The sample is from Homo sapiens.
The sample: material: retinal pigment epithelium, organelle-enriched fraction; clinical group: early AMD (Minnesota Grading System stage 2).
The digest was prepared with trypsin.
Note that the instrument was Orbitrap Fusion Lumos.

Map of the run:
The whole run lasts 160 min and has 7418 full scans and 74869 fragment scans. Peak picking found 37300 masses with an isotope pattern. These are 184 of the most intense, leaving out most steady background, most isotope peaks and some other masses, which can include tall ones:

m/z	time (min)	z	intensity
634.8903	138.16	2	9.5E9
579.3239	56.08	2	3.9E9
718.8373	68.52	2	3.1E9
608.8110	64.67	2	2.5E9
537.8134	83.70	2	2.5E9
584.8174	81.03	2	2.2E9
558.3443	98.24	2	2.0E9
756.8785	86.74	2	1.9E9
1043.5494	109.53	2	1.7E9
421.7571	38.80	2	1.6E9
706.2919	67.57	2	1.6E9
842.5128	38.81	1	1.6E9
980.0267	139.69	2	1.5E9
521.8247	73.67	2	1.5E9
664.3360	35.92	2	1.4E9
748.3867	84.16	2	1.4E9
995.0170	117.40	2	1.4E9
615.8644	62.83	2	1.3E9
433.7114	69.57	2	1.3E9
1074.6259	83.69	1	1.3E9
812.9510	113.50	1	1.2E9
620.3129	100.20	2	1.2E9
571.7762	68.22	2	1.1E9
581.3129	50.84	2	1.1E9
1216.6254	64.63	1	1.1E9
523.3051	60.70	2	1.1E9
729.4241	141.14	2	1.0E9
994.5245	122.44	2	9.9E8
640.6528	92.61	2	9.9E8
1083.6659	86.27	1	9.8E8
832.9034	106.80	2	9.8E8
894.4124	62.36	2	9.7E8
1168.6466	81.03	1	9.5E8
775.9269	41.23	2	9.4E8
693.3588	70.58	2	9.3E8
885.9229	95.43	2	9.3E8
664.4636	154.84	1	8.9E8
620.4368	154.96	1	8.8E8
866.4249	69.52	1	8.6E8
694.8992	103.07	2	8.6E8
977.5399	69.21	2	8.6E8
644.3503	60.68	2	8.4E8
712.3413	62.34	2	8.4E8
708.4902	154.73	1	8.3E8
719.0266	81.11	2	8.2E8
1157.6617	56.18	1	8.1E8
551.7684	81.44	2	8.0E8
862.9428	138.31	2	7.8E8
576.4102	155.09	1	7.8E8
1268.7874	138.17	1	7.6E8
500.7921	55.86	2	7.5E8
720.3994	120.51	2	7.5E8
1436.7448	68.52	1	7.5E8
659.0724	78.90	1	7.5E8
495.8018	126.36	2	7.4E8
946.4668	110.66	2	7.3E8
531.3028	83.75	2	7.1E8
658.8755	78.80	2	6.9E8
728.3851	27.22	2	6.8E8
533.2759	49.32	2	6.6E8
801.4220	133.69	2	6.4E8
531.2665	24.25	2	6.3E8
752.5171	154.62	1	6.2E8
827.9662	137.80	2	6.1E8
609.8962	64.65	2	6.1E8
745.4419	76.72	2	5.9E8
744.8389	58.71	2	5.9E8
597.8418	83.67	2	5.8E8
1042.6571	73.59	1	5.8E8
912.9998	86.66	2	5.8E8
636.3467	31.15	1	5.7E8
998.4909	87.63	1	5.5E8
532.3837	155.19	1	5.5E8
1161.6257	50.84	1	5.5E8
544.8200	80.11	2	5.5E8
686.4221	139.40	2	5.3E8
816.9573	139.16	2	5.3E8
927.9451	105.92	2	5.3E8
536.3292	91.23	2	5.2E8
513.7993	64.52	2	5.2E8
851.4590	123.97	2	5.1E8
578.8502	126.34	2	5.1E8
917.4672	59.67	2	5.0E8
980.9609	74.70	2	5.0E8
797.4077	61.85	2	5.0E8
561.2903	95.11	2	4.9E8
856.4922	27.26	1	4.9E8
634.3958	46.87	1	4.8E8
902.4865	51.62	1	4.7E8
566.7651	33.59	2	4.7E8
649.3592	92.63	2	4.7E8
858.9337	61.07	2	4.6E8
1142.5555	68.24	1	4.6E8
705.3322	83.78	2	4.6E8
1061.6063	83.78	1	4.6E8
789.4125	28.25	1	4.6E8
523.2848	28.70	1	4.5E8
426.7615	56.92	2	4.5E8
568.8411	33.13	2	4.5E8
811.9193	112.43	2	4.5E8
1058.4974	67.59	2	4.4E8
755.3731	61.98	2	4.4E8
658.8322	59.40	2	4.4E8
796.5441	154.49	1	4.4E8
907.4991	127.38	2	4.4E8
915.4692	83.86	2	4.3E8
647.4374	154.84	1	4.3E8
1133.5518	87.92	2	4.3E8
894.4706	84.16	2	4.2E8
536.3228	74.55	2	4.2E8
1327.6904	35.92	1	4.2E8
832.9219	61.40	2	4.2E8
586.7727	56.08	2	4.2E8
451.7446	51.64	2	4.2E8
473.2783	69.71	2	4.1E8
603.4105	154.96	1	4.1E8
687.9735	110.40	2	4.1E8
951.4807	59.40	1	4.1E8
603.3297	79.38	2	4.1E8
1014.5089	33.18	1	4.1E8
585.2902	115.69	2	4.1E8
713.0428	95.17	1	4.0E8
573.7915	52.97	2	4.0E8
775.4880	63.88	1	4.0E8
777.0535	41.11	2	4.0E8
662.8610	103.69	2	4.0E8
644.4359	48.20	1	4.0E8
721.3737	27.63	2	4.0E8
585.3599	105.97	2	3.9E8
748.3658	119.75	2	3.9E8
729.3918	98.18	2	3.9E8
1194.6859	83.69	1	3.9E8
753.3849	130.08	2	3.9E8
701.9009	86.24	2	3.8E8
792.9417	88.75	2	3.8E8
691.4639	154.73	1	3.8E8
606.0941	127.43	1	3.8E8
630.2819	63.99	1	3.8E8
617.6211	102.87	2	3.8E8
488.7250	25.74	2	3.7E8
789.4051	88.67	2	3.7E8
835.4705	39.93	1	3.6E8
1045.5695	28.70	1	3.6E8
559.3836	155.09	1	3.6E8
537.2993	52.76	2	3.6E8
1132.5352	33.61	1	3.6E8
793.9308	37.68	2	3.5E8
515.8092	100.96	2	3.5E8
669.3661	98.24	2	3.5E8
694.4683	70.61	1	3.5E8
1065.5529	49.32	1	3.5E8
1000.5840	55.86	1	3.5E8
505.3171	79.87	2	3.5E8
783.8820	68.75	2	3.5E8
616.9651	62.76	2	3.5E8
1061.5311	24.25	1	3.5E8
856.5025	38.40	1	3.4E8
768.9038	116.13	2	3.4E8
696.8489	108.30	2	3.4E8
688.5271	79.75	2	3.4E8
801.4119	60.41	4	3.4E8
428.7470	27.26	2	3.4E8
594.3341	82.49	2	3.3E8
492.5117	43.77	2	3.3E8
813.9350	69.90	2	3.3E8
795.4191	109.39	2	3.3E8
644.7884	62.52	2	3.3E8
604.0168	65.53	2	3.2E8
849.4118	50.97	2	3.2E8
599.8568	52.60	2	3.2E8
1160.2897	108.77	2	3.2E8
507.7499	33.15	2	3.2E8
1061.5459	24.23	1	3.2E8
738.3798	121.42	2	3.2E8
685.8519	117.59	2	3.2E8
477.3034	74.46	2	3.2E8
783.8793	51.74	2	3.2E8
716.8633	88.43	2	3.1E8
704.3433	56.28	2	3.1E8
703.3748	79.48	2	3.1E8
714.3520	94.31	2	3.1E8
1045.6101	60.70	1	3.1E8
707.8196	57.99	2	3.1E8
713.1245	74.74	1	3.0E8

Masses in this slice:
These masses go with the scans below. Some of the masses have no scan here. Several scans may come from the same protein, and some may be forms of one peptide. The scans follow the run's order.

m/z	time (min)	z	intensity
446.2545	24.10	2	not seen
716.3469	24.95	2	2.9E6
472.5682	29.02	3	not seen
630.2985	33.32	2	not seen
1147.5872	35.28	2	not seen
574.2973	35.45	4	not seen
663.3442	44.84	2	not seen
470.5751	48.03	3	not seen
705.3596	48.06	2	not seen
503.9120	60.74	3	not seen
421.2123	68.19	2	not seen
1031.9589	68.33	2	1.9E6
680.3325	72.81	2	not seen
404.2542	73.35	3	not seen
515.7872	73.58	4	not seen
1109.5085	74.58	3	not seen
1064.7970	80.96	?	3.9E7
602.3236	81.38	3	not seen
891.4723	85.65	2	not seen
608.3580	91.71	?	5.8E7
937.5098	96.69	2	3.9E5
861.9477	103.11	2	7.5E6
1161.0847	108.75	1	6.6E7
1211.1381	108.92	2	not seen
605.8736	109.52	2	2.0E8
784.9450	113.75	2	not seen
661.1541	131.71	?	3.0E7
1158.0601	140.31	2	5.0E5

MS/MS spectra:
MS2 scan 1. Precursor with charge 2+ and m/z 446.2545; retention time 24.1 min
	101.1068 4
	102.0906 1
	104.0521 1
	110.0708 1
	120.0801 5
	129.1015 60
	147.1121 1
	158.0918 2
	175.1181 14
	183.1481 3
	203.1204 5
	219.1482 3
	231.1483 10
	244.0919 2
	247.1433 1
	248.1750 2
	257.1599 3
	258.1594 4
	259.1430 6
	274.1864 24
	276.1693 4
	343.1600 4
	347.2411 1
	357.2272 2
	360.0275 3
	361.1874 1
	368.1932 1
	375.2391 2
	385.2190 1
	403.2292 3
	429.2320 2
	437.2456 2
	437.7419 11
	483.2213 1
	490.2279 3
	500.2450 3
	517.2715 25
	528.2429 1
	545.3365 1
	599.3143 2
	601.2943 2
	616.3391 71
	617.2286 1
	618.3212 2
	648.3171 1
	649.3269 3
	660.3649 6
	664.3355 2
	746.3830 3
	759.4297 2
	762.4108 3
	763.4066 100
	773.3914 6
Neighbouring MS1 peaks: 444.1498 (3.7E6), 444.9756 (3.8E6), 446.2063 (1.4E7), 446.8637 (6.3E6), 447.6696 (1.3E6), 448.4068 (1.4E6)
Suggested sequence: KFVNEVR, probability 99%
Assignments:
| m/z | ion |
|---|---|
| 101.1068 | a1 |
| 120.0801 | immonium F |
| 158.0918 | y1-NH3 |
| 175.1181 | y1 |
| 219.1482 | int. FV-CO |
| 244.0919 | int. NE |
| 247.1433 | int. FV |
| 248.1750 | a2 |
| 257.1599 | y2-NH3 |
| 258.1594 | b2-H2O |
| 274.1864 | y2 |
| 276.1693 | b2 |
| 343.1600 | int. VNE |
| 347.2411 | a3 |
| 357.2272 | b3-H2O |
| 361.1874 | int. FVN |
| 375.2391 | b3 |
| 385.2190 | y3-H2O |
| 403.2292 | y3 |
| 437.2456 | precursor-H2O++ |
| 437.7419 | precursor-NH3++ |
| 490.2279 | int. FVNE |
| 500.2450 | y4-NH3 |
| 517.2715 | y4 |
| 599.3143 | y5-NH3 |
| 601.2943 | b5-NH3 |
| 616.3391 | y5 |
| 618.3212 | b5 |
| 746.3830 | y6-NH3 |
| 763.4066 | y6 |

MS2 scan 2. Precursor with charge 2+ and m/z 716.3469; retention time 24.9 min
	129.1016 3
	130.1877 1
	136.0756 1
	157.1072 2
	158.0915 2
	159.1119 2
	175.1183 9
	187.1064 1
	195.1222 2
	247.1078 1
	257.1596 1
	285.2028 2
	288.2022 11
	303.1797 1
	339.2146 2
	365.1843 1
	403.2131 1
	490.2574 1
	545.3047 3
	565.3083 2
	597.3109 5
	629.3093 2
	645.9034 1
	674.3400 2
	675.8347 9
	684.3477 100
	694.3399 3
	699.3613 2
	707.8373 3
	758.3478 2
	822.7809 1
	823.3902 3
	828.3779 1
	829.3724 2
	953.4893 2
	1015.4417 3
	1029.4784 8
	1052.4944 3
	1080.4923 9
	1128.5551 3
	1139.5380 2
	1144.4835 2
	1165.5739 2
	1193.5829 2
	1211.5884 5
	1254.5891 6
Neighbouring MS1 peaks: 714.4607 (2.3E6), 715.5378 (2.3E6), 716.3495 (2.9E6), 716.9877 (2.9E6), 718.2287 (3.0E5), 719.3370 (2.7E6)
Suggested sequence: RM[Oxidation]VPEEEQELR, probability 99%
Assignments:
| m/z | ion |
|---|---|
| 157.1072 | y1-H2O |
| 158.0915 | y1-NH3 |
| 175.1183 | y1 |
| 288.2022 | y2 |
| 339.2146 | b3-CH4SO |
| 403.2131 | b3 |
| 545.3047 | y4 |
| 565.3083 | b5-CH4SO |
| 629.3093 | b5 |
| 674.3400 | y5 |
| 684.3477 | precursor-CH4SO++ |
| 707.8373 | precursor-NH3++ |
| 758.3478 | b6 |
| 823.3902 | b7-CH4SO |
| 1015.4417 | b8 |
| 1029.4784 | y8 |
| 1080.4923 | b9-CH4SO |
| 1128.5551 | y9 |
| 1144.4835 | b9 |
| 1193.5829 | b10-CH4SO |
| 1211.5884 | y10-CH4SO |

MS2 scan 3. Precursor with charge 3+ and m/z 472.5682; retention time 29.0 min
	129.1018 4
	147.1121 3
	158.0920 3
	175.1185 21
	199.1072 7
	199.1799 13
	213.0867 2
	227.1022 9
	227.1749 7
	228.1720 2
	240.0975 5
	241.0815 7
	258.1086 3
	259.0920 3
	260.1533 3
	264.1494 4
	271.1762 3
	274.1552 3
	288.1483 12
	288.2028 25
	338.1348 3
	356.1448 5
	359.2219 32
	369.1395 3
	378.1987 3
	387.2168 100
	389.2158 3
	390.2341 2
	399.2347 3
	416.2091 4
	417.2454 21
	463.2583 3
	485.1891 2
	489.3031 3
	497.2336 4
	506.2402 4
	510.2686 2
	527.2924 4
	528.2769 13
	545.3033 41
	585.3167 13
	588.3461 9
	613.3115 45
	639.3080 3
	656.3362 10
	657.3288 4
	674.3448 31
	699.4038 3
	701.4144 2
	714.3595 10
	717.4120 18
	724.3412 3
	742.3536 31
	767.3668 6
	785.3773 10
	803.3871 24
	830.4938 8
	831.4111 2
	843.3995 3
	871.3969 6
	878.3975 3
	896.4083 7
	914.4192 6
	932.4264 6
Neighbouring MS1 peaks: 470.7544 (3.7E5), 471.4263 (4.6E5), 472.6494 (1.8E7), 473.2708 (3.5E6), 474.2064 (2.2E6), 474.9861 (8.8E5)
Against scan 2, the neutral mass is about 16.00 Da lighter. The peaks in common include that scan's y1, y2, y4 and y5. Shifted by that mass: that scan's b3 to 387.2168, b5 to 613.3115, b6 to 742.3536.
Suggested sequence: RMVPEEEQELR, probability 99%
Assignments:
| m/z | ion |
|---|---|
| 158.0920 | y1-NH3 |
| 175.1185 | y1 |
| 199.1072 | int. PE-CO |
| 227.1022 | int. PE |
| 240.0975 | int. EQ-H2O |
| 241.0815 | int. EE-H2O |
| 258.1086 | int. EQ |
| 259.0920 | int. EE |
| 260.1533 | a2 |
| 264.1494 | y4-H2O++ |
| 271.1762 | y2-NH3 |
| 288.1483 | b2 |
| 288.2028 | y2 |
| 338.1348 | int. PEE-H2O |
| 356.1448 | int. PEE |
| 359.2219 | a3 |
| 387.2168 | b3 |
| 399.2347 | y3-H2O |
| 417.2454 | y3 |
| 485.1891 | int. PEEE |
| 506.2402 | y8-H2O++ |
| 527.2924 | y4-H2O |
| 528.2769 | y4-NH3 |
| 545.3033 | y4 |
| 585.3167 | a5 |
| 613.3115 | b5 |
| 656.3362 | y5-H2O |
| 674.3448 | y5 |
| 714.3595 | a6 |
| 724.3412 | b6-H2O |
| 742.3536 | b6 |
| 785.3773 | y6-H2O |
| 803.3871 | y6 |
| 843.3995 | a7 |
| 871.3969 | b7 |
| 914.4192 | y7-H2O |
| 932.4264 | y7 |

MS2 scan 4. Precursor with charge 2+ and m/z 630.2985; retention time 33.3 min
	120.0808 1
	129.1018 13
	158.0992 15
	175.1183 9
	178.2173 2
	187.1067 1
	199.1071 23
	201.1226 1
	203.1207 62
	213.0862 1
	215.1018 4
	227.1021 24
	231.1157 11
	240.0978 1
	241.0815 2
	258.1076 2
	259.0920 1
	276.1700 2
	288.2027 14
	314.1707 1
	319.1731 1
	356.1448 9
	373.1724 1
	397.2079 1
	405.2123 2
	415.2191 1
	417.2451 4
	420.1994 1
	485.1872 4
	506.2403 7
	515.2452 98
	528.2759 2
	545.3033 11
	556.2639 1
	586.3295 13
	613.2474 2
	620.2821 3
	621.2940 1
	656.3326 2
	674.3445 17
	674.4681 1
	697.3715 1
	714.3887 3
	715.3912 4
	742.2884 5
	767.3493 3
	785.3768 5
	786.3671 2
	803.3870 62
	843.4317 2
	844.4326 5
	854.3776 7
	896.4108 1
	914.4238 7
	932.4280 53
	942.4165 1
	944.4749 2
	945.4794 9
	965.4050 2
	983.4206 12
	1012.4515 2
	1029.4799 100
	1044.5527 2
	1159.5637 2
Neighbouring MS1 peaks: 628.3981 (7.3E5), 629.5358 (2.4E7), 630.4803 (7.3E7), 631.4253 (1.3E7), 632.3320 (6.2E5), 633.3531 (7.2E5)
Relative to scan 3, this peptide measures about 156.10 Da lighter. Recurring here: that scan's y1, y2, y3, y4, y5, y6 and y7. Shifted by that mass: scan 3's b3 to 231.1157 (b2 here).
Suggested sequence: MVPEEEQELR, probability 99%
Assignments:
| m/z | ion |
|---|---|
| 175.1183 | y1 |
| 199.1071 | int. PE-CO |
| 203.1207 | a2 |
| 227.1021 | int. PE |
| 231.1157 | b2 |
| 240.0978 | int. EQ-H2O |
| 241.0815 | int. EE-H2O |
| 258.1076 | int. EQ |
| 259.0920 | int. EE |
| 288.2027 | y2 |
| 356.1448 | int. PEE |
| 417.2451 | y3 |
| 485.1872 | int. PEEE |
| 506.2403 | y8-H2O++ |
| 515.2452 | y8++ |
| 528.2759 | y4-NH3 |
| 545.3033 | y4 |
| 556.2639 | y9-NH3++ |
| 613.2474 | int. PEEEQ |
| 621.2940 | precursor-H2O++ |
| 656.3326 | y5-H2O |
| 674.3445 | y5 |
| 742.2884 | int. PEEEQE |
| 785.3768 | y6-H2O |
| 786.3671 | y6-NH3 |
| 803.3870 | y6 |
| 914.4238 | y7-H2O |
| 932.4280 | y7 |
| 1012.4515 | y8-NH3 |
| 1029.4799 | y8 |
Apparently also in the isolation window: VDVTEQPGLSGR [z=2] - b2 215.1018, b3 314.1707, y3 319.1731, b4 415.2191, y6 586.3295, y7 714.3887, y8 843.4317, y9 944.4749

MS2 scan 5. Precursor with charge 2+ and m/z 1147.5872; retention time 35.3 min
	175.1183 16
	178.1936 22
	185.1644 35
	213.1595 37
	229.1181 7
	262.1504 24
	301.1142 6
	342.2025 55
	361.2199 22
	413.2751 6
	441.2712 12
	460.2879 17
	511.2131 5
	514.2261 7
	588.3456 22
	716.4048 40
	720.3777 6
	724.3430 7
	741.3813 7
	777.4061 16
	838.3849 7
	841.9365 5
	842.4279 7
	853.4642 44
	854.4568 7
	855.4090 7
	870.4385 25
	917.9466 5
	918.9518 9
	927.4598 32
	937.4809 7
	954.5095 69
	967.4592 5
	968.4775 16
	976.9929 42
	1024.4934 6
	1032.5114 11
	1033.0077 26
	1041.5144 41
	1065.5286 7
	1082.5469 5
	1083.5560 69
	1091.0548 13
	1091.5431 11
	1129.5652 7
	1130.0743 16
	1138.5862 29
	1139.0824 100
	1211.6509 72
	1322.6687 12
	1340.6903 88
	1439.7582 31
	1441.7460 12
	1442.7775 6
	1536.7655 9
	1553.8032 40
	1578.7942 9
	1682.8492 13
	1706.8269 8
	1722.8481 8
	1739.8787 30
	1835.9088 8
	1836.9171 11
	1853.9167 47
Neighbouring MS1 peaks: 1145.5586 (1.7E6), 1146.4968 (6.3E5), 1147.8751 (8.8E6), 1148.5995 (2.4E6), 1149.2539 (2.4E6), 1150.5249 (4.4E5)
Suggested sequence: LVEVNGENVEKETHQQVVSR, probability 99%
Assignments:
| m/z | ion |
|---|---|
| 175.1183 | y1 |
| 185.1644 | a2 |
| 213.1595 | b2 |
| 229.1181 | int. VE |
| 262.1504 | y2 |
| 301.1142 | int. NGE |
| 342.2025 | b3 |
| 361.2199 | y3 |
| 413.2751 | a4 |
| 441.2712 | b4 |
| 460.2879 | y4 |
| 588.3456 | y5 |
| 716.4048 | y6 |
| 720.3777 | y12++ |
| 724.3430 | b7-NH3 |
| 741.3813 | b7 |
| 777.4061 | y13++ |
| 838.3849 | b8-NH3 |
| 841.9365 | y14++ |
| 853.4642 | y7 |
| 870.4385 | y15++ |
| 917.9466 | b16++ |
| 918.9518 | y16-NH3++ |
| 927.4598 | y16++ |
| 954.5095 | y8 |
| 968.4775 | y17-NH3++ |
| 976.9929 | y17++ |
| 1032.5114 | y18-H2O++ |
| 1033.0077 | y18-NH3++ |
| 1041.5144 | y18++ |
| 1065.5286 | b10-H2O |
| 1082.5469 | y19-NH3++ |
| 1083.5560 | y9 |
| 1091.0548 | y19++ |
| 1138.5862 | precursor-H2O++ |
| 1139.0824 | precursor-NH3++ |
| 1211.6509 | y10 |
| 1322.6687 | b12-H2O |
| 1439.7582 | y12 |
| 1536.7655 | y13-NH3 |
| 1553.8032 | y13 |
| 1682.8492 | y14 |
| 1706.8269 | b15 |
| 1722.8481 | y15-NH3 |
| 1739.8787 | y15 |
| 1835.9088 | y16-H2O |
| 1836.9171 | y16-H2O isotope |
| 1853.9167 | y16 |

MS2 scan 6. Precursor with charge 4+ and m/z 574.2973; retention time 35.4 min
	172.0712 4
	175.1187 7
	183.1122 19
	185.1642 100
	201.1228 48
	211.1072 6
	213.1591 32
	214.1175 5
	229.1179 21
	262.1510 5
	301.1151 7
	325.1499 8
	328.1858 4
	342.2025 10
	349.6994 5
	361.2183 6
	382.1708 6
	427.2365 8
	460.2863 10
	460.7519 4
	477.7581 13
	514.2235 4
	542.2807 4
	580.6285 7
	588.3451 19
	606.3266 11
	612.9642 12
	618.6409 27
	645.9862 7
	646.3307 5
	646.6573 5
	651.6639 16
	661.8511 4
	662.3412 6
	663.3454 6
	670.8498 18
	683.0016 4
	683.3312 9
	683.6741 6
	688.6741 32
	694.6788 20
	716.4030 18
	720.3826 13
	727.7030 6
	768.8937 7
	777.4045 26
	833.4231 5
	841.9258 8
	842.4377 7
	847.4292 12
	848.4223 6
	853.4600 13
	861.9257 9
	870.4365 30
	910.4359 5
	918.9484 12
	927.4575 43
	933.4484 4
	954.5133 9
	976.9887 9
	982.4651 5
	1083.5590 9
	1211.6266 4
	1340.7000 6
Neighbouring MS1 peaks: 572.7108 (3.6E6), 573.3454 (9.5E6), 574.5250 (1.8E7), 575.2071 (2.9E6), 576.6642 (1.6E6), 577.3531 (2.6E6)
Same neutral mass as scan 5, in a different charge state and at about the same time. The peaks in common include that scan's y8, y9, y12++, y13++, y14++, y15++, y16++ and y17++.
Suggested sequence: LVEVNGENVEKETHQQVVSR, probability 99%
Assignments:
| m/z | ion |
|---|---|
| 172.0712 | int. NG |
| 175.1187 | y1 |
| 185.1642 | a2 |
| 201.1228 | int. VE-CO |
| 211.1072 | int. VE-H2O |
| 213.1591 | b2 |
| 214.1175 | int. VN |
| 229.1179 | int. VE |
| 262.1510 | y2 |
| 301.1151 | int. NGE |
| 328.1858 | int. VEV |
| 342.2025 | b3 |
| 349.6994 | y6-H2O++ |
| 361.2183 | y3 |
| 427.2365 | y7++ |
| 460.2863 | y4 |
| 477.7581 | y8++ |
| 542.2807 | y9++ |
| 580.6285 | y15+++ |
| 588.3451 | y5 |
| 618.6409 | y16+++ |
| 651.6639 | y17+++ |
| 661.8511 | y11-H2O++ |
| 662.3412 | y11-NH3++ |
| 694.6788 | y18+++ |
| 716.4030 | y6 |
| 720.3826 | y12++ |
| 727.7030 | y19+++ |
| 768.8937 | y13-NH3++ |
| 777.4045 | y13++ |
| 833.4231 | y14-NH3++ |
| 841.9258 | y14++ |
| 853.4600 | y7 |
| 861.9257 | y15-NH3++ |
| 870.4365 | y15++ |
| 918.9484 | y16-NH3++ |
| 927.4575 | y16++ |
| 954.5133 | y8 |
| 976.9887 | y17++ |
| 1083.5590 | y9 |
| 1211.6266 | b11 |
| 1340.7000 | y11 |

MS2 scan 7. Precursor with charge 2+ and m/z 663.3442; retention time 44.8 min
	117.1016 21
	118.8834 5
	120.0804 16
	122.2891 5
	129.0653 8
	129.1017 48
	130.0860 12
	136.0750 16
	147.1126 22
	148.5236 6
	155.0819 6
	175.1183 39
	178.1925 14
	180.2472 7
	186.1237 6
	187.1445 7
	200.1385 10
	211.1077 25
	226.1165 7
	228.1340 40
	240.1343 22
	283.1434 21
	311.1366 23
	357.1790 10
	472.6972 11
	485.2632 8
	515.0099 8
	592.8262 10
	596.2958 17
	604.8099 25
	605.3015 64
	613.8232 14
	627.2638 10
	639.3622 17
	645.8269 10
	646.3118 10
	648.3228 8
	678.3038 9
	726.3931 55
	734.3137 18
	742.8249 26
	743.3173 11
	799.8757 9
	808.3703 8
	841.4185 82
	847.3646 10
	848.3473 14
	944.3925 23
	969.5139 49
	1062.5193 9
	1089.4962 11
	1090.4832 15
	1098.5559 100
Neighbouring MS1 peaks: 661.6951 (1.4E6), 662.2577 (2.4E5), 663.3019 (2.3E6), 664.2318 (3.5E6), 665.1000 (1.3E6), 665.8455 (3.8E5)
Suggested sequence: VQEKDSGFFLR, probability 99%
Assignments:
| m/z | ion |
|---|---|
| 120.0804 | immonium F |
| 175.1183 | y1 |
| 200.1385 | a2 |
| 211.1077 | b2-NH3 |
| 228.1340 | b2 |
| 357.1790 | b3 |
| 604.8099 | y10-H2O++ |
| 605.3015 | y10-NH3++ |
| 639.3622 | y5 |
| 726.3931 | y6 |
| 841.4185 | y7 |
| 969.5139 | y8 |
| 1098.5559 | y9 |

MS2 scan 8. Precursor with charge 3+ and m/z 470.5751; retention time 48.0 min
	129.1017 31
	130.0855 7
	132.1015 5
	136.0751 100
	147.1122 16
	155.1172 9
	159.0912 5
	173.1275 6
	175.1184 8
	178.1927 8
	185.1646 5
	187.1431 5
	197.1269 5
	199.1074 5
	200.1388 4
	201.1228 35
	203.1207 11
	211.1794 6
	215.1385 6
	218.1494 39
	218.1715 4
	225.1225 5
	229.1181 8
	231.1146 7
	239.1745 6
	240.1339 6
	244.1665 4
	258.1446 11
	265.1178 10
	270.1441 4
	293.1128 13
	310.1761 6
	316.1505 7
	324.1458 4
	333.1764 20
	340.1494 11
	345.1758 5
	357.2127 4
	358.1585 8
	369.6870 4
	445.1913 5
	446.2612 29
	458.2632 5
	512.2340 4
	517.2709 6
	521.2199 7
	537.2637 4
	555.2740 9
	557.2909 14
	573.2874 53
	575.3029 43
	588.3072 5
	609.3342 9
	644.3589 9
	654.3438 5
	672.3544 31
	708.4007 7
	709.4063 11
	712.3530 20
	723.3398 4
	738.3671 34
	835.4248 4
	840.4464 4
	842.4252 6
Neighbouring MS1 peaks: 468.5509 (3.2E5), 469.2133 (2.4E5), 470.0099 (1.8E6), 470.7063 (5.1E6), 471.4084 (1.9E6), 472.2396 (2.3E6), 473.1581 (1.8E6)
Suggested sequence: KESLDVYELDAK, probability 99%
Assignments:
| m/z | ion |
|---|---|
| 129.1017 | y1-H2O |
| 130.0855 | y1-NH3 |
| 136.0751 | immonium Y |
| 147.1122 | y1 |
| 200.1388 | y2-H2O |
| 201.1228 | y2-NH3 |
| 218.1494 | y2 |
| 229.1181 | int. LD |
| 240.1339 | b2-H2O |
| 258.1446 | b2 |
| 265.1178 | int. YE-CO |
| 293.1128 | int. YE |
| 316.1505 | y3-NH3 |
| 333.1764 | y3 |
| 340.1494 | int. ELD-H2O |
| 345.1758 | b3 |
| 358.1585 | int. ELD |
| 369.6870 | y6++ |
| 445.1913 | int. ESLD |
| 446.2612 | y4 |
| 458.2632 | b4 |
| 521.2199 | int. YELD |
| 555.2740 | b5-H2O |
| 557.2909 | y5-H2O |
| 573.2874 | b5 |
| 575.3029 | y5 |
| 644.3589 | a6 |
| 654.3438 | b6-H2O |
| 672.3544 | b6 |
| 738.3671 | y6 |
| 835.4248 | b7 |

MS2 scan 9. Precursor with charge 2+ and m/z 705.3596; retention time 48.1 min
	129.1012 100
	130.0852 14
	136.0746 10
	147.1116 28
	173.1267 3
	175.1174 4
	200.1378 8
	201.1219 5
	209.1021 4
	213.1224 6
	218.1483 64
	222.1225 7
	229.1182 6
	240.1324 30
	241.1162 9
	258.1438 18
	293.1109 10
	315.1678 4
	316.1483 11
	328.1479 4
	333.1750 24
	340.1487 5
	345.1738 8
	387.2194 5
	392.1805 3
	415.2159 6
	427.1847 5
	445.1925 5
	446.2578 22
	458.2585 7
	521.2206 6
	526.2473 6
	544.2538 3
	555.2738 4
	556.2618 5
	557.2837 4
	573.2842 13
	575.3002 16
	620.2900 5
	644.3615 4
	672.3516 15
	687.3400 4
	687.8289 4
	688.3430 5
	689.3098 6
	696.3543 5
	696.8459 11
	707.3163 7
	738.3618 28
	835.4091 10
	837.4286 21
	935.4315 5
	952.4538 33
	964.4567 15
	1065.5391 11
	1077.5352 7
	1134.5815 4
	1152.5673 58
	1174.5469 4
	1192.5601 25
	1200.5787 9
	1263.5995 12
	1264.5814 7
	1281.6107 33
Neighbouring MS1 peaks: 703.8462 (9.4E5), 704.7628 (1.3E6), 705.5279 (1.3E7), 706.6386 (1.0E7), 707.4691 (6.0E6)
The same neutral mass as scan 8, at another charge and at about the same time. Shared peaks include that scan's b6, b7, y1, y2, y3, y4, y5 and y6.
Suggested sequence: KESLDVYELDAK, probability 99%
Assignments:
| m/z | ion |
|---|---|
| 129.1012 | y1-H2O |
| 130.0852 | y1-NH3 |
| 136.0746 | immonium Y |
| 147.1116 | y1 |
| 200.1378 | y2-H2O |
| 201.1219 | y2-NH3 |
| 218.1483 | y2 |
| 229.1182 | int. LD |
| 240.1324 | b2-H2O |
| 241.1162 | b2-NH3 |
| 258.1438 | b2 |
| 293.1109 | int. YE |
| 315.1678 | y3-H2O |
| 316.1483 | y3-NH3 |
| 328.1479 | b3-NH3 |
| 333.1750 | y3 |
| 345.1738 | b3 |
| 392.1805 | int. VYE |
| 415.2159 | int. SLDV |
| 445.1925 | int. ESLD |
| 446.2578 | y4 |
| 458.2585 | b4 |
| 521.2206 | int. YELD |
| 555.2738 | b5-H2O |
| 556.2618 | b5-NH3 |
| 557.2837 | y5-H2O |
| 573.2842 | b5 |
| 575.3002 | y5 |
| 644.3615 | a6 |
| 672.3516 | b6 |
| 696.3543 | precursor-H2O++ |
| 696.8459 | precursor-NH3++ |
| 738.3618 | y6 |
| 835.4091 | b7 |
| 837.4286 | y7 |
| 935.4315 | y8-NH3 |
| 952.4538 | y8 |
| 964.4567 | b8 |
| 1065.5391 | y9 |
| 1077.5352 | b9 |
| 1152.5673 | y10 |
| 1174.5469 | b10-H2O |
| 1192.5601 | b10 |
| 1263.5995 | b11 |
| 1264.5814 | y11-NH3 |
| 1281.6107 | y11 |

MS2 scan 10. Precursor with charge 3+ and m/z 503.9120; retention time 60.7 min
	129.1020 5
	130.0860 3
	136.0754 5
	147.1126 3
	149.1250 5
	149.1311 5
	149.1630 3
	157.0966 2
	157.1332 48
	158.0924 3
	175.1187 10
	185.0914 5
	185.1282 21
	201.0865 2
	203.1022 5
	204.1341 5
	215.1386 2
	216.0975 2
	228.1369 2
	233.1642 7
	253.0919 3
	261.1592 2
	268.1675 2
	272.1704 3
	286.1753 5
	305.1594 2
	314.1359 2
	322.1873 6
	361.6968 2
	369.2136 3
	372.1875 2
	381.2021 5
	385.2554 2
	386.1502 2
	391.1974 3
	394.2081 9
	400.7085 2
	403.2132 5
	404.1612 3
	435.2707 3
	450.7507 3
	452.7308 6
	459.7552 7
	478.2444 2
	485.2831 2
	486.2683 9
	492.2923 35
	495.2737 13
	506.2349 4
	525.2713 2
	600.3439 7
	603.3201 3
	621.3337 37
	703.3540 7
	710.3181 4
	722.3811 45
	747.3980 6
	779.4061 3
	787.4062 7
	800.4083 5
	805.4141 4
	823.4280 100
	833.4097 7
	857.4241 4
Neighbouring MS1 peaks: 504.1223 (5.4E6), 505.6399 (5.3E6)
Suggested sequence: DHGPVFGPCSQLPR, probability 90%
Assignments:
| m/z | ion |
|---|---|
| 158.0924 | y1-NH3 |
| 175.1187 | y1 |
| 253.0919 | b2 |
| 272.1704 | y2 |
| 385.2554 | y3 |
| 400.7085 | y7++ |
| 506.2349 | b5 |
| 600.3439 | y5 |
| 703.3540 | y6 |
| 710.3181 | b7 |
| 800.4083 | y7 |
| 857.4241 | y8 |

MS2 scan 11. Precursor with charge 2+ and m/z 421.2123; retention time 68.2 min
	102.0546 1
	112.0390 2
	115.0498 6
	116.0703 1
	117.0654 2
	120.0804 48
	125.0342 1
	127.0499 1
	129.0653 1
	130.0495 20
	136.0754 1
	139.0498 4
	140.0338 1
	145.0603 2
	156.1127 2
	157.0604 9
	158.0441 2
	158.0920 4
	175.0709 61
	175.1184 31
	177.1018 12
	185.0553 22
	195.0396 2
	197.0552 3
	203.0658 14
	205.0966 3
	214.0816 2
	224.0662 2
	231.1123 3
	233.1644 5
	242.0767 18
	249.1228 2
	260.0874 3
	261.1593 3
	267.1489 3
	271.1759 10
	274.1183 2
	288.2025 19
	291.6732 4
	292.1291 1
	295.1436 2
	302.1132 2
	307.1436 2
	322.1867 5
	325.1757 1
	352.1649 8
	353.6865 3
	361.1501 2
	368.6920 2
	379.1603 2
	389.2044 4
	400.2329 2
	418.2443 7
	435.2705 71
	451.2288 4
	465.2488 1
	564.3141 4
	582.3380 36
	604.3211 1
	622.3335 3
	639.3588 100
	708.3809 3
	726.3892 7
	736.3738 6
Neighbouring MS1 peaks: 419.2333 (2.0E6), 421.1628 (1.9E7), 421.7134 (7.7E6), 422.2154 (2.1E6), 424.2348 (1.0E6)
Compared with scan 7, the neutral mass is about 484.26 Da lighter. The peaks in common include that scan's y1, y5 and y6.
Suggested sequence: DSGFFLR, probability 99%
Assignments:
| m/z | ion |
|---|---|
| 117.0654 | int. SG-CO |
| 120.0804 | immonium F |
| 127.0499 | int. SG-H2O |
| 145.0603 | int. SG |
| 158.0920 | y1-NH3 |
| 175.0709 | a2 |
| 175.1184 | y1 |
| 177.1018 | int. GF-CO |
| 185.0553 | b2-H2O |
| 203.0658 | b2 |
| 205.0966 | int. GF |
| 233.1644 | int. FL-CO |
| 242.0767 | b3-H2O |
| 260.0874 | b3 |
| 261.1593 | int. FL |
| 267.1489 | int. FF-CO |
| 271.1759 | y2-NH3 |
| 274.1183 | int. SGF-H2O |
| 288.2025 | y2 |
| 291.6732 | y4++ |
| 292.1291 | int. SGF |
| 295.1436 | int. FF |
| 352.1649 | int. GFF |
| 418.2443 | y3-NH3 |
| 435.2705 | y3 |
| 465.2488 | int. GFFL |
| 582.3380 | y4 |
| 622.3335 | y5-NH3 |
| 639.3588 | y5 |
| 708.3809 | y6-H2O |
| 726.3892 | y6 |

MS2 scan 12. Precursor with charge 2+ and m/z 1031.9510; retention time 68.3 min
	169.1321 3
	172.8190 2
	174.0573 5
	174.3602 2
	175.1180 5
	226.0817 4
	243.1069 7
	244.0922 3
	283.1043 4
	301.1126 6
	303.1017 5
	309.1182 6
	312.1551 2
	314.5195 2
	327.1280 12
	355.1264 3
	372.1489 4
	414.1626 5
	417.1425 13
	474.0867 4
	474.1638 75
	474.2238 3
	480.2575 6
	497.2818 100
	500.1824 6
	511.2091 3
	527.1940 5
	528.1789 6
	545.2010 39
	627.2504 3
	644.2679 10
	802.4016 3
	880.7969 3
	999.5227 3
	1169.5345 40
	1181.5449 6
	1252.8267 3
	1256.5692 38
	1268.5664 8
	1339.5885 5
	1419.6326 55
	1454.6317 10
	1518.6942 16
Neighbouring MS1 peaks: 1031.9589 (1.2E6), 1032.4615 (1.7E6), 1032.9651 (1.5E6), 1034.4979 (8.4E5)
Suggested sequence: [Acetyl]-MENGAVYSPTTEEDPGPAR, probability 99%
Assignments:
| m/z | ion |
|---|---|
| 174.0573 | b1 |
| 175.1180 | y1 |
| 226.0817 | int. EN-H2O |
| 243.1069 | int. NGA |
| 244.0922 | int. EN |
| 283.1043 | int. ENG-H2O |
| 301.1126 | int. ENG |
| 303.1017 | b2 |
| 372.1489 | int. ENGA |
| 417.1425 | b3 |
| 474.1638 | b4 |
| 480.2575 | y5-NH3 |
| 497.2818 | y5 |
| 527.1940 | b5-H2O |
| 528.1789 | b5-NH3 |
| 545.2010 | b5 |
| 644.2679 | b6 |
| 1169.5345 | y11 |
| 1256.5692 | y12 |
| 1419.6326 | y13 |
| 1518.6942 | y14 |

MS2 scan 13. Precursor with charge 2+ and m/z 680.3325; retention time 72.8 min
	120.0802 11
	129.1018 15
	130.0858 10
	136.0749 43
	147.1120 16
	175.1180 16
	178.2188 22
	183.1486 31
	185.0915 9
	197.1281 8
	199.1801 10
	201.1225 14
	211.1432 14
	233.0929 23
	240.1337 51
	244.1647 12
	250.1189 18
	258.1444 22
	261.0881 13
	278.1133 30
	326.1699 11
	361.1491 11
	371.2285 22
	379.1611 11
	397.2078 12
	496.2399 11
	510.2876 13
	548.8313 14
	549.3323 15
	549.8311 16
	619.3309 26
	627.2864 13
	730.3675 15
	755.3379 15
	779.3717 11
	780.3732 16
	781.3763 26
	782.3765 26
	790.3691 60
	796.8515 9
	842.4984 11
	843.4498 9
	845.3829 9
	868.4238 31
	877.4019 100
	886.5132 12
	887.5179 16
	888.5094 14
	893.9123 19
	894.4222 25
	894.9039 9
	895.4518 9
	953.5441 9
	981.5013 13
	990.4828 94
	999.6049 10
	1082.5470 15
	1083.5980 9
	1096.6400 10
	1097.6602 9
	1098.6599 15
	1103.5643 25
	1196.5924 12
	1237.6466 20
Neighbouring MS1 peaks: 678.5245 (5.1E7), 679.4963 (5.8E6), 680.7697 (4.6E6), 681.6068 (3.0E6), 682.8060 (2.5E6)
Suggested sequence: YNTILQMYGEK, probability 99%
Assignments:
| m/z | ion |
|---|---|
| 129.1018 | y1-H2O |
| 130.0858 | y1-NH3 |
| 136.0749 | immonium Y |
| 147.1120 | y1 |
| 250.1189 | a2 |
| 258.1444 | y2-H2O |
| 261.0881 | b2-NH3 |
| 278.1133 | b2 |
| 361.1491 | b3-H2O |
| 379.1611 | b3 |
| 496.2399 | y4 |
| 627.2864 | y5 |
| 755.3379 | y6 |
| 868.4238 | y7 |
| 981.5013 | y8 |
| 1082.5470 | y9 |
| 1196.5924 | y10 |
Apparently also in the isolation window: GSIIISPC[Carbamidomethyl]VVC[Carbamidomethyl]R [z=2] - y1 175.1180, b4 371.2285, y6 790.3691, y7 877.4019, y8 990.4828, y9 1103.5643

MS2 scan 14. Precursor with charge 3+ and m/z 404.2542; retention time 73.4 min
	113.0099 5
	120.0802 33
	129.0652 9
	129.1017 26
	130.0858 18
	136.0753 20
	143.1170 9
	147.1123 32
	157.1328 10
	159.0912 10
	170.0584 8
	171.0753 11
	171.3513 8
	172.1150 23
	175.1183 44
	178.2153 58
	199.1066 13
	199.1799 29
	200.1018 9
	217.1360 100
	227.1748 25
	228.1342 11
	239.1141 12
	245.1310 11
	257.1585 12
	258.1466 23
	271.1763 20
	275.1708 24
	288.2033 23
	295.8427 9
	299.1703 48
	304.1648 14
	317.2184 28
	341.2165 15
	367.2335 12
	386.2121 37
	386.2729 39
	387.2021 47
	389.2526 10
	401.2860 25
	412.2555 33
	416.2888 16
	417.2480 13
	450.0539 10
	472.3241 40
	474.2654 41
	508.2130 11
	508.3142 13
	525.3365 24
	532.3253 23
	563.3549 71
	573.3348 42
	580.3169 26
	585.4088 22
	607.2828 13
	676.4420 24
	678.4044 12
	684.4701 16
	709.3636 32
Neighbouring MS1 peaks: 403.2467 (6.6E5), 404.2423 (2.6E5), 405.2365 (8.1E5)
Suggested sequence: IILNALVAQQK, probability 99%
Assignments:
| m/z | ion |
|---|---|
| 129.1017 | y1-H2O |
| 130.0858 | y1-NH3 |
| 147.1123 | y1 |
| 199.1799 | a2 |
| 227.1748 | b2 |
| 257.1585 | y2-H2O |
| 258.1466 | y2-NH3 |
| 275.1708 | y2 |
| 474.2654 | y4 |
| 508.3142 | b5-NH3 |
| 525.3365 | b5 |
| 573.3348 | y5 |

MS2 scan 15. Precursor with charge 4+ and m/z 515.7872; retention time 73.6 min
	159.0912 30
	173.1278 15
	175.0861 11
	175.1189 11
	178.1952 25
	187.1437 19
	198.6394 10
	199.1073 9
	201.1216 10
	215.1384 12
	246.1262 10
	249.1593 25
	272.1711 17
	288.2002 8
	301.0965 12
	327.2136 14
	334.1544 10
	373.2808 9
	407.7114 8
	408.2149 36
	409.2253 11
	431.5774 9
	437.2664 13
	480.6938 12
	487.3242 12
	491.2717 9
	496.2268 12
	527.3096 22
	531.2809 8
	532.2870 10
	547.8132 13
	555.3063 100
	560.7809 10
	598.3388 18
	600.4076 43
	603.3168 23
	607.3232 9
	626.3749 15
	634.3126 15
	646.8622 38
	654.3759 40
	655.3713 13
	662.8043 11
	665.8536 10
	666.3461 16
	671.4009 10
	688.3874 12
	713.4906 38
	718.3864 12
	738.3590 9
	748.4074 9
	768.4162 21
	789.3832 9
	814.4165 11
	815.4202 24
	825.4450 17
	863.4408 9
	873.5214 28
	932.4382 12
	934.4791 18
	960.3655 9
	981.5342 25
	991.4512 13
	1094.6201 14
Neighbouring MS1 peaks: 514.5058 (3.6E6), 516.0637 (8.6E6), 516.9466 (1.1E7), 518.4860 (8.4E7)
Suggested sequence: VRAPMVNPTLGVHEADLLK, probability 99%
Assignments:
| m/z | ion |
|---|---|
| 187.1437 | y3++ |
| 327.2136 | b3 |
| 373.2808 | y3 |
| 431.5774 | y12+++ |
| 491.2717 | y9++ |
| 527.3096 | a5 |
| 547.8132 | y10++ |
| 555.3063 | b5 |
| 598.3388 | y11++ |
| 646.8622 | y12++ |
| 654.3759 | b6 |
| 688.3874 | y6 |
| 768.4162 | b7 |
| 825.4450 | y7 |
| 981.5342 | y9 |
| 1094.6201 | y10 |

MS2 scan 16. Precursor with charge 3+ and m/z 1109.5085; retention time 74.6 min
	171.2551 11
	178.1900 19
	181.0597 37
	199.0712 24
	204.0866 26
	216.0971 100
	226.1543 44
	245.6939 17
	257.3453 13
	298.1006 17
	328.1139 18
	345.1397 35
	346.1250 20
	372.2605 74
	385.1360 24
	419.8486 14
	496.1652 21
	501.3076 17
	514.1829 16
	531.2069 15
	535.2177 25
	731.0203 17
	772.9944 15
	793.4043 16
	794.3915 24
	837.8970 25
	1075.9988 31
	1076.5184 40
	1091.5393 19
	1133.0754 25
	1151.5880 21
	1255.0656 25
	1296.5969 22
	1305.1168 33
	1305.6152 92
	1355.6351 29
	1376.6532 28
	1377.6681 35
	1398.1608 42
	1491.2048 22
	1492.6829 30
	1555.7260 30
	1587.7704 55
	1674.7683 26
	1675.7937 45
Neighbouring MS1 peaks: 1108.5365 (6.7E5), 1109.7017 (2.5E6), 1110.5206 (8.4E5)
Suggested sequence: SQEGESVTEDISFLESPNPENKDYEEPKK with an M+1 precursor, probability 90%
Assignments:
| m/z | ion |
|---|---|
| 199.0712 | b2-NH3 |
| 216.0971 | b2 |
| 226.1543 | int. PK |
| 328.1139 | b3-NH3 |
| 345.1397 | b3 |
| 346.1250 | int. TED |
| 372.2605 | y3 |
| 385.1360 | b4-NH3 |
| 501.3076 | y4 |
| 514.1829 | b5-NH3 |
| 531.2069 | b5 |
| 793.4043 | y6 |
| 794.3915 | y13++ |
| 837.8970 | y14++ |
| 1075.9988 | y18++ |
| 1296.5969 | y22-NH3++ |
| 1305.1168 | y22++ |
| 1305.6152 | y22++ isotope |
| 1376.6532 | y11 |
| 1377.6681 | y11 isotope |
| 1398.1608 | y24++ |
| 1491.2048 | y26++ |
| 1555.7260 | y27++ |
| 1587.7704 | y13 |
| 1674.7683 | y14 |

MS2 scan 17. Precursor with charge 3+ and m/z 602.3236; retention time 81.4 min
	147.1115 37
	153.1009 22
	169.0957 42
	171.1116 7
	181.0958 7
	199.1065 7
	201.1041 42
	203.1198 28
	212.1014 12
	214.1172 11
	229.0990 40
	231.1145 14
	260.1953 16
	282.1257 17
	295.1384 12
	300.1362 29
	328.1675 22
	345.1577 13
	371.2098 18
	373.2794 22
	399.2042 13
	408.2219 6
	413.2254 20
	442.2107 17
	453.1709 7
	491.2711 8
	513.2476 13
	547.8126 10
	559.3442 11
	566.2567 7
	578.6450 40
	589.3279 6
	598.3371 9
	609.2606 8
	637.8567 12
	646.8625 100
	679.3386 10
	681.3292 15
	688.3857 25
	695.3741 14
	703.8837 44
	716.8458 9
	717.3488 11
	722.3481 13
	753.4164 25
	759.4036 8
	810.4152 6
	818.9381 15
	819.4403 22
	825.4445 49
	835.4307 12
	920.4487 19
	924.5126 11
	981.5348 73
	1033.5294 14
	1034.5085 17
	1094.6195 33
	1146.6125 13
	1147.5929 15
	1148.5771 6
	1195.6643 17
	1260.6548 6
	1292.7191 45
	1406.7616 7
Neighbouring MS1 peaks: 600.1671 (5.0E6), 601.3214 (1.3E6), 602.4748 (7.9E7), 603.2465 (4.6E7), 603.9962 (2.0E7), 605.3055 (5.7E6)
Compared with scan 15, this peptide measures about 255.17 Da lighter. Recurring here: scan 15's y6, y7, y9, y9++, y10, y10++, y11++ and y12++. Shifted by that mass: that scan's b5 to 300.1362 (b3 here), b6 to 399.2042 (b4 here), b7 to 513.2476 (b5 here).
Suggested sequence: APMVNPTLGVHEADLLK, probability 99%
Assignments:
| m/z | ion |
|---|---|
| 147.1115 | y1 |
| 169.0957 | b2 |
| 171.1116 | int. LG |
| 181.0958 | int. PT-H2O |
| 199.1065 | int. PT |
| 201.1041 | int. PM-CO |
| 203.1198 | int. MV-CO |
| 212.1014 | int. NP |
| 214.1172 | int. VN |
| 229.0990 | int. PM |
| 231.1145 | int. MV |
| 260.1953 | y2 |
| 282.1257 | b3-H2O |
| 300.1362 | b3 |
| 328.1675 | int. PMV |
| 345.1577 | int. MVN |
| 371.2098 | a4 |
| 373.2794 | y3 |
| 399.2042 | b4 |
| 413.2254 | y7++ |
| 442.2107 | int. PMVN |
| 453.1709 | int. HEAD |
| 491.2711 | y9++ |
| 513.2476 | b5 |
| 547.8126 | y10++ |
| 559.3442 | y5 |
| 578.6450 | y16+++ |
| 589.3279 | y11-H2O++ |
| 598.3371 | y11++ |
| 637.8567 | y12-H2O++ |
| 646.8625 | y12++ |
| 688.3857 | y6 |
| 695.3741 | y13-NH3++ |
| 703.8837 | y13++ |
| 716.8458 | b14++ |
| 717.3488 | b14++ isotope |
| 753.4164 | y14++ |
| 818.9381 | y15++ |
| 819.4403 | y15++ isotope |
| 825.4445 | y7 |
| 924.5126 | y8 |
| 981.5348 | y9 |
| 1094.6195 | y10 |
| 1195.6643 | y11 |
| 1292.7191 | y12 |
| 1406.7616 | y13 |

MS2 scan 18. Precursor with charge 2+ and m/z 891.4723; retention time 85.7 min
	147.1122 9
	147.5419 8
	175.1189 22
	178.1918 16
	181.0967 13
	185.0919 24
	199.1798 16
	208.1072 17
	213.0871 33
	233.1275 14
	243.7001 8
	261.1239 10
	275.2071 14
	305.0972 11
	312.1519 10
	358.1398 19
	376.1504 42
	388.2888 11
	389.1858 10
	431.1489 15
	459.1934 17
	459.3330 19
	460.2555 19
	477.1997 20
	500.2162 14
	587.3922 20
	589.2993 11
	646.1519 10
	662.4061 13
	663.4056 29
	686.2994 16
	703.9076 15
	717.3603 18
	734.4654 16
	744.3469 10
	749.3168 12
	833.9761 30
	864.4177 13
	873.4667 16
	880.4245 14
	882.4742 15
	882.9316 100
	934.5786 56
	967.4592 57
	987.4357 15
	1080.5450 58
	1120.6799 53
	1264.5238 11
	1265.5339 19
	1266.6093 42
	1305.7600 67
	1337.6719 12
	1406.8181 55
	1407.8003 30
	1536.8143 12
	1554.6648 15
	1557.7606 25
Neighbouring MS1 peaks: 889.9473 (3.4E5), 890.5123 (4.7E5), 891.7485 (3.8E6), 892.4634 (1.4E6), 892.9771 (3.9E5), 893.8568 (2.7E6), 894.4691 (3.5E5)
Suggested sequence: DPYTGQSVSLFQALKK, probability 99%
Assignments:
| m/z | ion |
|---|---|
| 147.1122 | y1 |
| 185.0919 | a2 |
| 213.0871 | b2 |
| 261.1239 | int. PY |
| 275.2071 | y2 |
| 358.1398 | b3-H2O |
| 376.1504 | b3 |
| 388.2888 | y3 |
| 459.1934 | b4-H2O |
| 459.3330 | y4 |
| 460.2555 | int. LFQA |
| 477.1997 | b4 |
| 587.3922 | y5 |
| 703.9076 | y13++ |
| 734.4654 | y6 |
| 749.3168 | b7 |
| 833.9761 | y15++ |
| 882.4742 | precursor-H2O++ |
| 934.5786 | y8 |
| 1120.6799 | y10 |
| 1305.7600 | y12 |
| 1406.8181 | y13 |

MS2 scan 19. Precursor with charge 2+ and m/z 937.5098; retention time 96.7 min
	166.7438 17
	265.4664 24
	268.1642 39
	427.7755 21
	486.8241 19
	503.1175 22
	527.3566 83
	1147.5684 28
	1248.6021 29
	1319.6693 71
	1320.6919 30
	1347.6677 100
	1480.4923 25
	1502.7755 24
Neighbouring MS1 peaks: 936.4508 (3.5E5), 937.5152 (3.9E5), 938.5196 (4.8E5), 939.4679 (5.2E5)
Suggested sequence: ARPGEITGYMATVPGLLK, probability 60%
Assignments:
| m/z | ion |
|---|---|
| 268.1642 | int. PGL |
| 527.3566 | y5 |
| 1147.5684 | b11 |
| 1248.6021 | b12 |
| 1319.6693 | a13 |
| 1347.6677 | b13 |

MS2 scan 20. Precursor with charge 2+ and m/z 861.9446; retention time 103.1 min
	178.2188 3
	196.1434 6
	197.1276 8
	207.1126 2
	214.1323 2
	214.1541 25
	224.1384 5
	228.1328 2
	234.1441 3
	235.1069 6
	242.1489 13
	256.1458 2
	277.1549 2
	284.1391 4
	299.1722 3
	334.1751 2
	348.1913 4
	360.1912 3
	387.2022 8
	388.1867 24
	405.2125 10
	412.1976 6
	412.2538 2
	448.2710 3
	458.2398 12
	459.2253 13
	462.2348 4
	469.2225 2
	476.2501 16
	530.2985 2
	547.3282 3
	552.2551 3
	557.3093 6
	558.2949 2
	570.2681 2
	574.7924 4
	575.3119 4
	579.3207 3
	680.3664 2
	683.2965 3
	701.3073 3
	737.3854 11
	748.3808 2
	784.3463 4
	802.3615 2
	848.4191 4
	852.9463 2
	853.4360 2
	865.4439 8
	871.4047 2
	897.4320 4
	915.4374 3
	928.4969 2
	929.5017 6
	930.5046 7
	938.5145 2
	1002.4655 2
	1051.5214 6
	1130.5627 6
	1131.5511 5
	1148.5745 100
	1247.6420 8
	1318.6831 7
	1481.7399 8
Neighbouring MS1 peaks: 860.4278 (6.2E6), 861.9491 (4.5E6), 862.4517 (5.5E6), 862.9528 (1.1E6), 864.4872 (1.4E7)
Suggested sequence: unassigned

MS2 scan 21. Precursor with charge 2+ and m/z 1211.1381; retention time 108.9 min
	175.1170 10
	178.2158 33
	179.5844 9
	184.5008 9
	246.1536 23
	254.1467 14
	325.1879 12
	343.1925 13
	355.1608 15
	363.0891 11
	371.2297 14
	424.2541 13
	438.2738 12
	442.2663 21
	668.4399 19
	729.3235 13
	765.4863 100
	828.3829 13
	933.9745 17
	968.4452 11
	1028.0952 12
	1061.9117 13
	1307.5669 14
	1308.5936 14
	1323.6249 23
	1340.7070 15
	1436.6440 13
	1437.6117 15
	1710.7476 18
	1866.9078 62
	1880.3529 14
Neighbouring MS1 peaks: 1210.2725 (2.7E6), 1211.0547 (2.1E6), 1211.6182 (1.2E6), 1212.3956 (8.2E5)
Suggested sequence: ASLVALPEQTASEEETPPPLLTK, probability 90%
Assignments:
| m/z | ion |
|---|---|
| 254.1467 | b3-H2O |
| 355.1608 | int. PEQ |
| 371.2297 | b4 |
| 424.2541 | b5-H2O |
| 442.2663 | b5 |
| 668.4399 | y6 |
| 765.4863 | y7 |
| 933.9745 | y17++ |
| 1340.7070 | y12 |
| 1866.9078 | y17 |

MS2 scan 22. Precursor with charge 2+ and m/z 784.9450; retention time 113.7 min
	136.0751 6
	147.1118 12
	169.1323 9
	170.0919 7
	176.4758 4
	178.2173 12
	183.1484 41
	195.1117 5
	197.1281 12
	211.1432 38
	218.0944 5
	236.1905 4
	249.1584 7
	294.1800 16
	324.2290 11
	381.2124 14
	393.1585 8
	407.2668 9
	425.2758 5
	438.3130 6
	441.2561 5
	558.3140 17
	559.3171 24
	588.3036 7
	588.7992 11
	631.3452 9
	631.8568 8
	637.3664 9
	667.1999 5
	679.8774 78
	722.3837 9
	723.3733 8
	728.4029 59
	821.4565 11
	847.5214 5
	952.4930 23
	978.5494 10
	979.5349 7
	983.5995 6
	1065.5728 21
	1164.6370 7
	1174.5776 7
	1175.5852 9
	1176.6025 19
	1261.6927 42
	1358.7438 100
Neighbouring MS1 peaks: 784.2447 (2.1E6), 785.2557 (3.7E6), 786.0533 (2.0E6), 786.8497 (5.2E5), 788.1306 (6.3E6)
Suggested sequence: IPPPVIMVQNVSFK, probability 99%
Assignments:
| m/z | ion |
|---|---|
| 147.1118 | y1 |
| 169.1323 | int. PV-CO |
| 183.1484 | a2 |
| 195.1117 | int. PP |
| 197.1281 | int. PV |
| 211.1432 | b2 |
| 294.1800 | y2 |
| 381.2124 | y3 |
| 407.2668 | int. PPVI |
| 631.3452 | y11++ |
| 679.8774 | y12++ |
| 722.3837 | y6 |
| 728.4029 | y13++ |
| 821.4565 | y7 |
| 952.4930 | y8 |
| 1065.5728 | y9 |
| 1164.6370 | y10 |
| 1261.6927 | y11 |
| 1358.7438 | y12 |

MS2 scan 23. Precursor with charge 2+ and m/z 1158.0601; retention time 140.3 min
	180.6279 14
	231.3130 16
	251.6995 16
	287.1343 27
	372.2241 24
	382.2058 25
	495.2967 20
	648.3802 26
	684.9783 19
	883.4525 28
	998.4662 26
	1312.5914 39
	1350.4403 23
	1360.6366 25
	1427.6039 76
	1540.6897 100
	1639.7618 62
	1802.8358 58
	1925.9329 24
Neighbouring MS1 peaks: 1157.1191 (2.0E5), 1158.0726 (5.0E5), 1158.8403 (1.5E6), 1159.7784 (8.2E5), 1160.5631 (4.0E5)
Suggested sequence: GTGALIYVIDAQDDYMEALTR, probability 90%
Assignments:
| m/z | ion |
|---|---|
| 287.1343 | b4 |
| 372.2241 | y3-NH3 |
| 382.2058 | b5-H2O |
| 495.2967 | b6-H2O |
| 998.4662 | y8 |
| 1312.5914 | y11 |
| 1427.6039 | y12 |
| 1540.6897 | y13 |
| 1639.7618 | y14 |
| 1802.8358 | y15 |

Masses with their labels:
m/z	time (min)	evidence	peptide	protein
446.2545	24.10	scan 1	KFVNEVR	ATP6V0A1 (or a close relative)
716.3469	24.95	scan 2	RM[Oxidation]VPEEEQELR	RLBP1
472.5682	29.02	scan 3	RMVPEEEQELR	RLBP1
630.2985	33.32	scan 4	MVPEEEQELR	RLBP1
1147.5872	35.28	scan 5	LVEVNGENVEKETHQQVVSR	NHERF1
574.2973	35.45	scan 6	LVEVNGENVEKETHQQVVSR	NHERF1
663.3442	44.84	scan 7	VQEKDSGFFLR	RLBP1
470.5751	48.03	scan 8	KESLDVYELDAK	ASAH1
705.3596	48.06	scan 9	KESLDVYELDAK	ASAH1
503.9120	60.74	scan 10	DHGPVFGPCSQLPR	RLBP1
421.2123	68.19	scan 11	DSGFFLR	RLBP1
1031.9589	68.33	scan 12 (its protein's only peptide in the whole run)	[Acetyl]-MENGAVYSPTTEEDPGPAR	CMTM6 (rests on one peptide)
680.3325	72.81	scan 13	YNTILQMYGEK	TMF1
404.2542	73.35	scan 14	IILNALVAQQK	LPGAT1
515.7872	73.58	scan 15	VRAPMVNPTLGVHEADLLK	NNT
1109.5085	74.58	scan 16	SQEGESVTEDISFLESPNPENKDYEEPKK with an M+1 precursor	SEL1L
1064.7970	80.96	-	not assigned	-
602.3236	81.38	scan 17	APMVNPTLGVHEADLLK	NNT
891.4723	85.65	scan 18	DPYTGQSVSLFQALKK	PLEC
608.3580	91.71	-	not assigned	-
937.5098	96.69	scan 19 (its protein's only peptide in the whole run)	ARPGEITGYMATVPGLLK (uncertain)	MYADM, if the peptide is right (rests on one peptide)
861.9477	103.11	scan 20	not assigned	-
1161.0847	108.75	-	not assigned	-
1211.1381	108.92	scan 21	ASLVALPEQTASEEETPPPLLTK	ACIN1
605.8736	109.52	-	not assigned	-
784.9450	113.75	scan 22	IPPPVIMVQNVSFK	ABCF2
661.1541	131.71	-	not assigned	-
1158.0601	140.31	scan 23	GTGALIYVIDAQDDYMEALTR	RRAGC

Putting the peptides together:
- Scans 2, 3, 4, 7, 10 and 11: 5 peptides of Retinaldehyde-binding protein 1 (RLBP1, P12271). These scans cover residues 9-19, 29-42 and 88-98 of its 317 residues.
- Scans 15 and 17: 2 peptides of NAD(P) transhydrogenase, mitochondrial (NNT, Q13423). These scans cover residues 128-146 of its 1086 residues.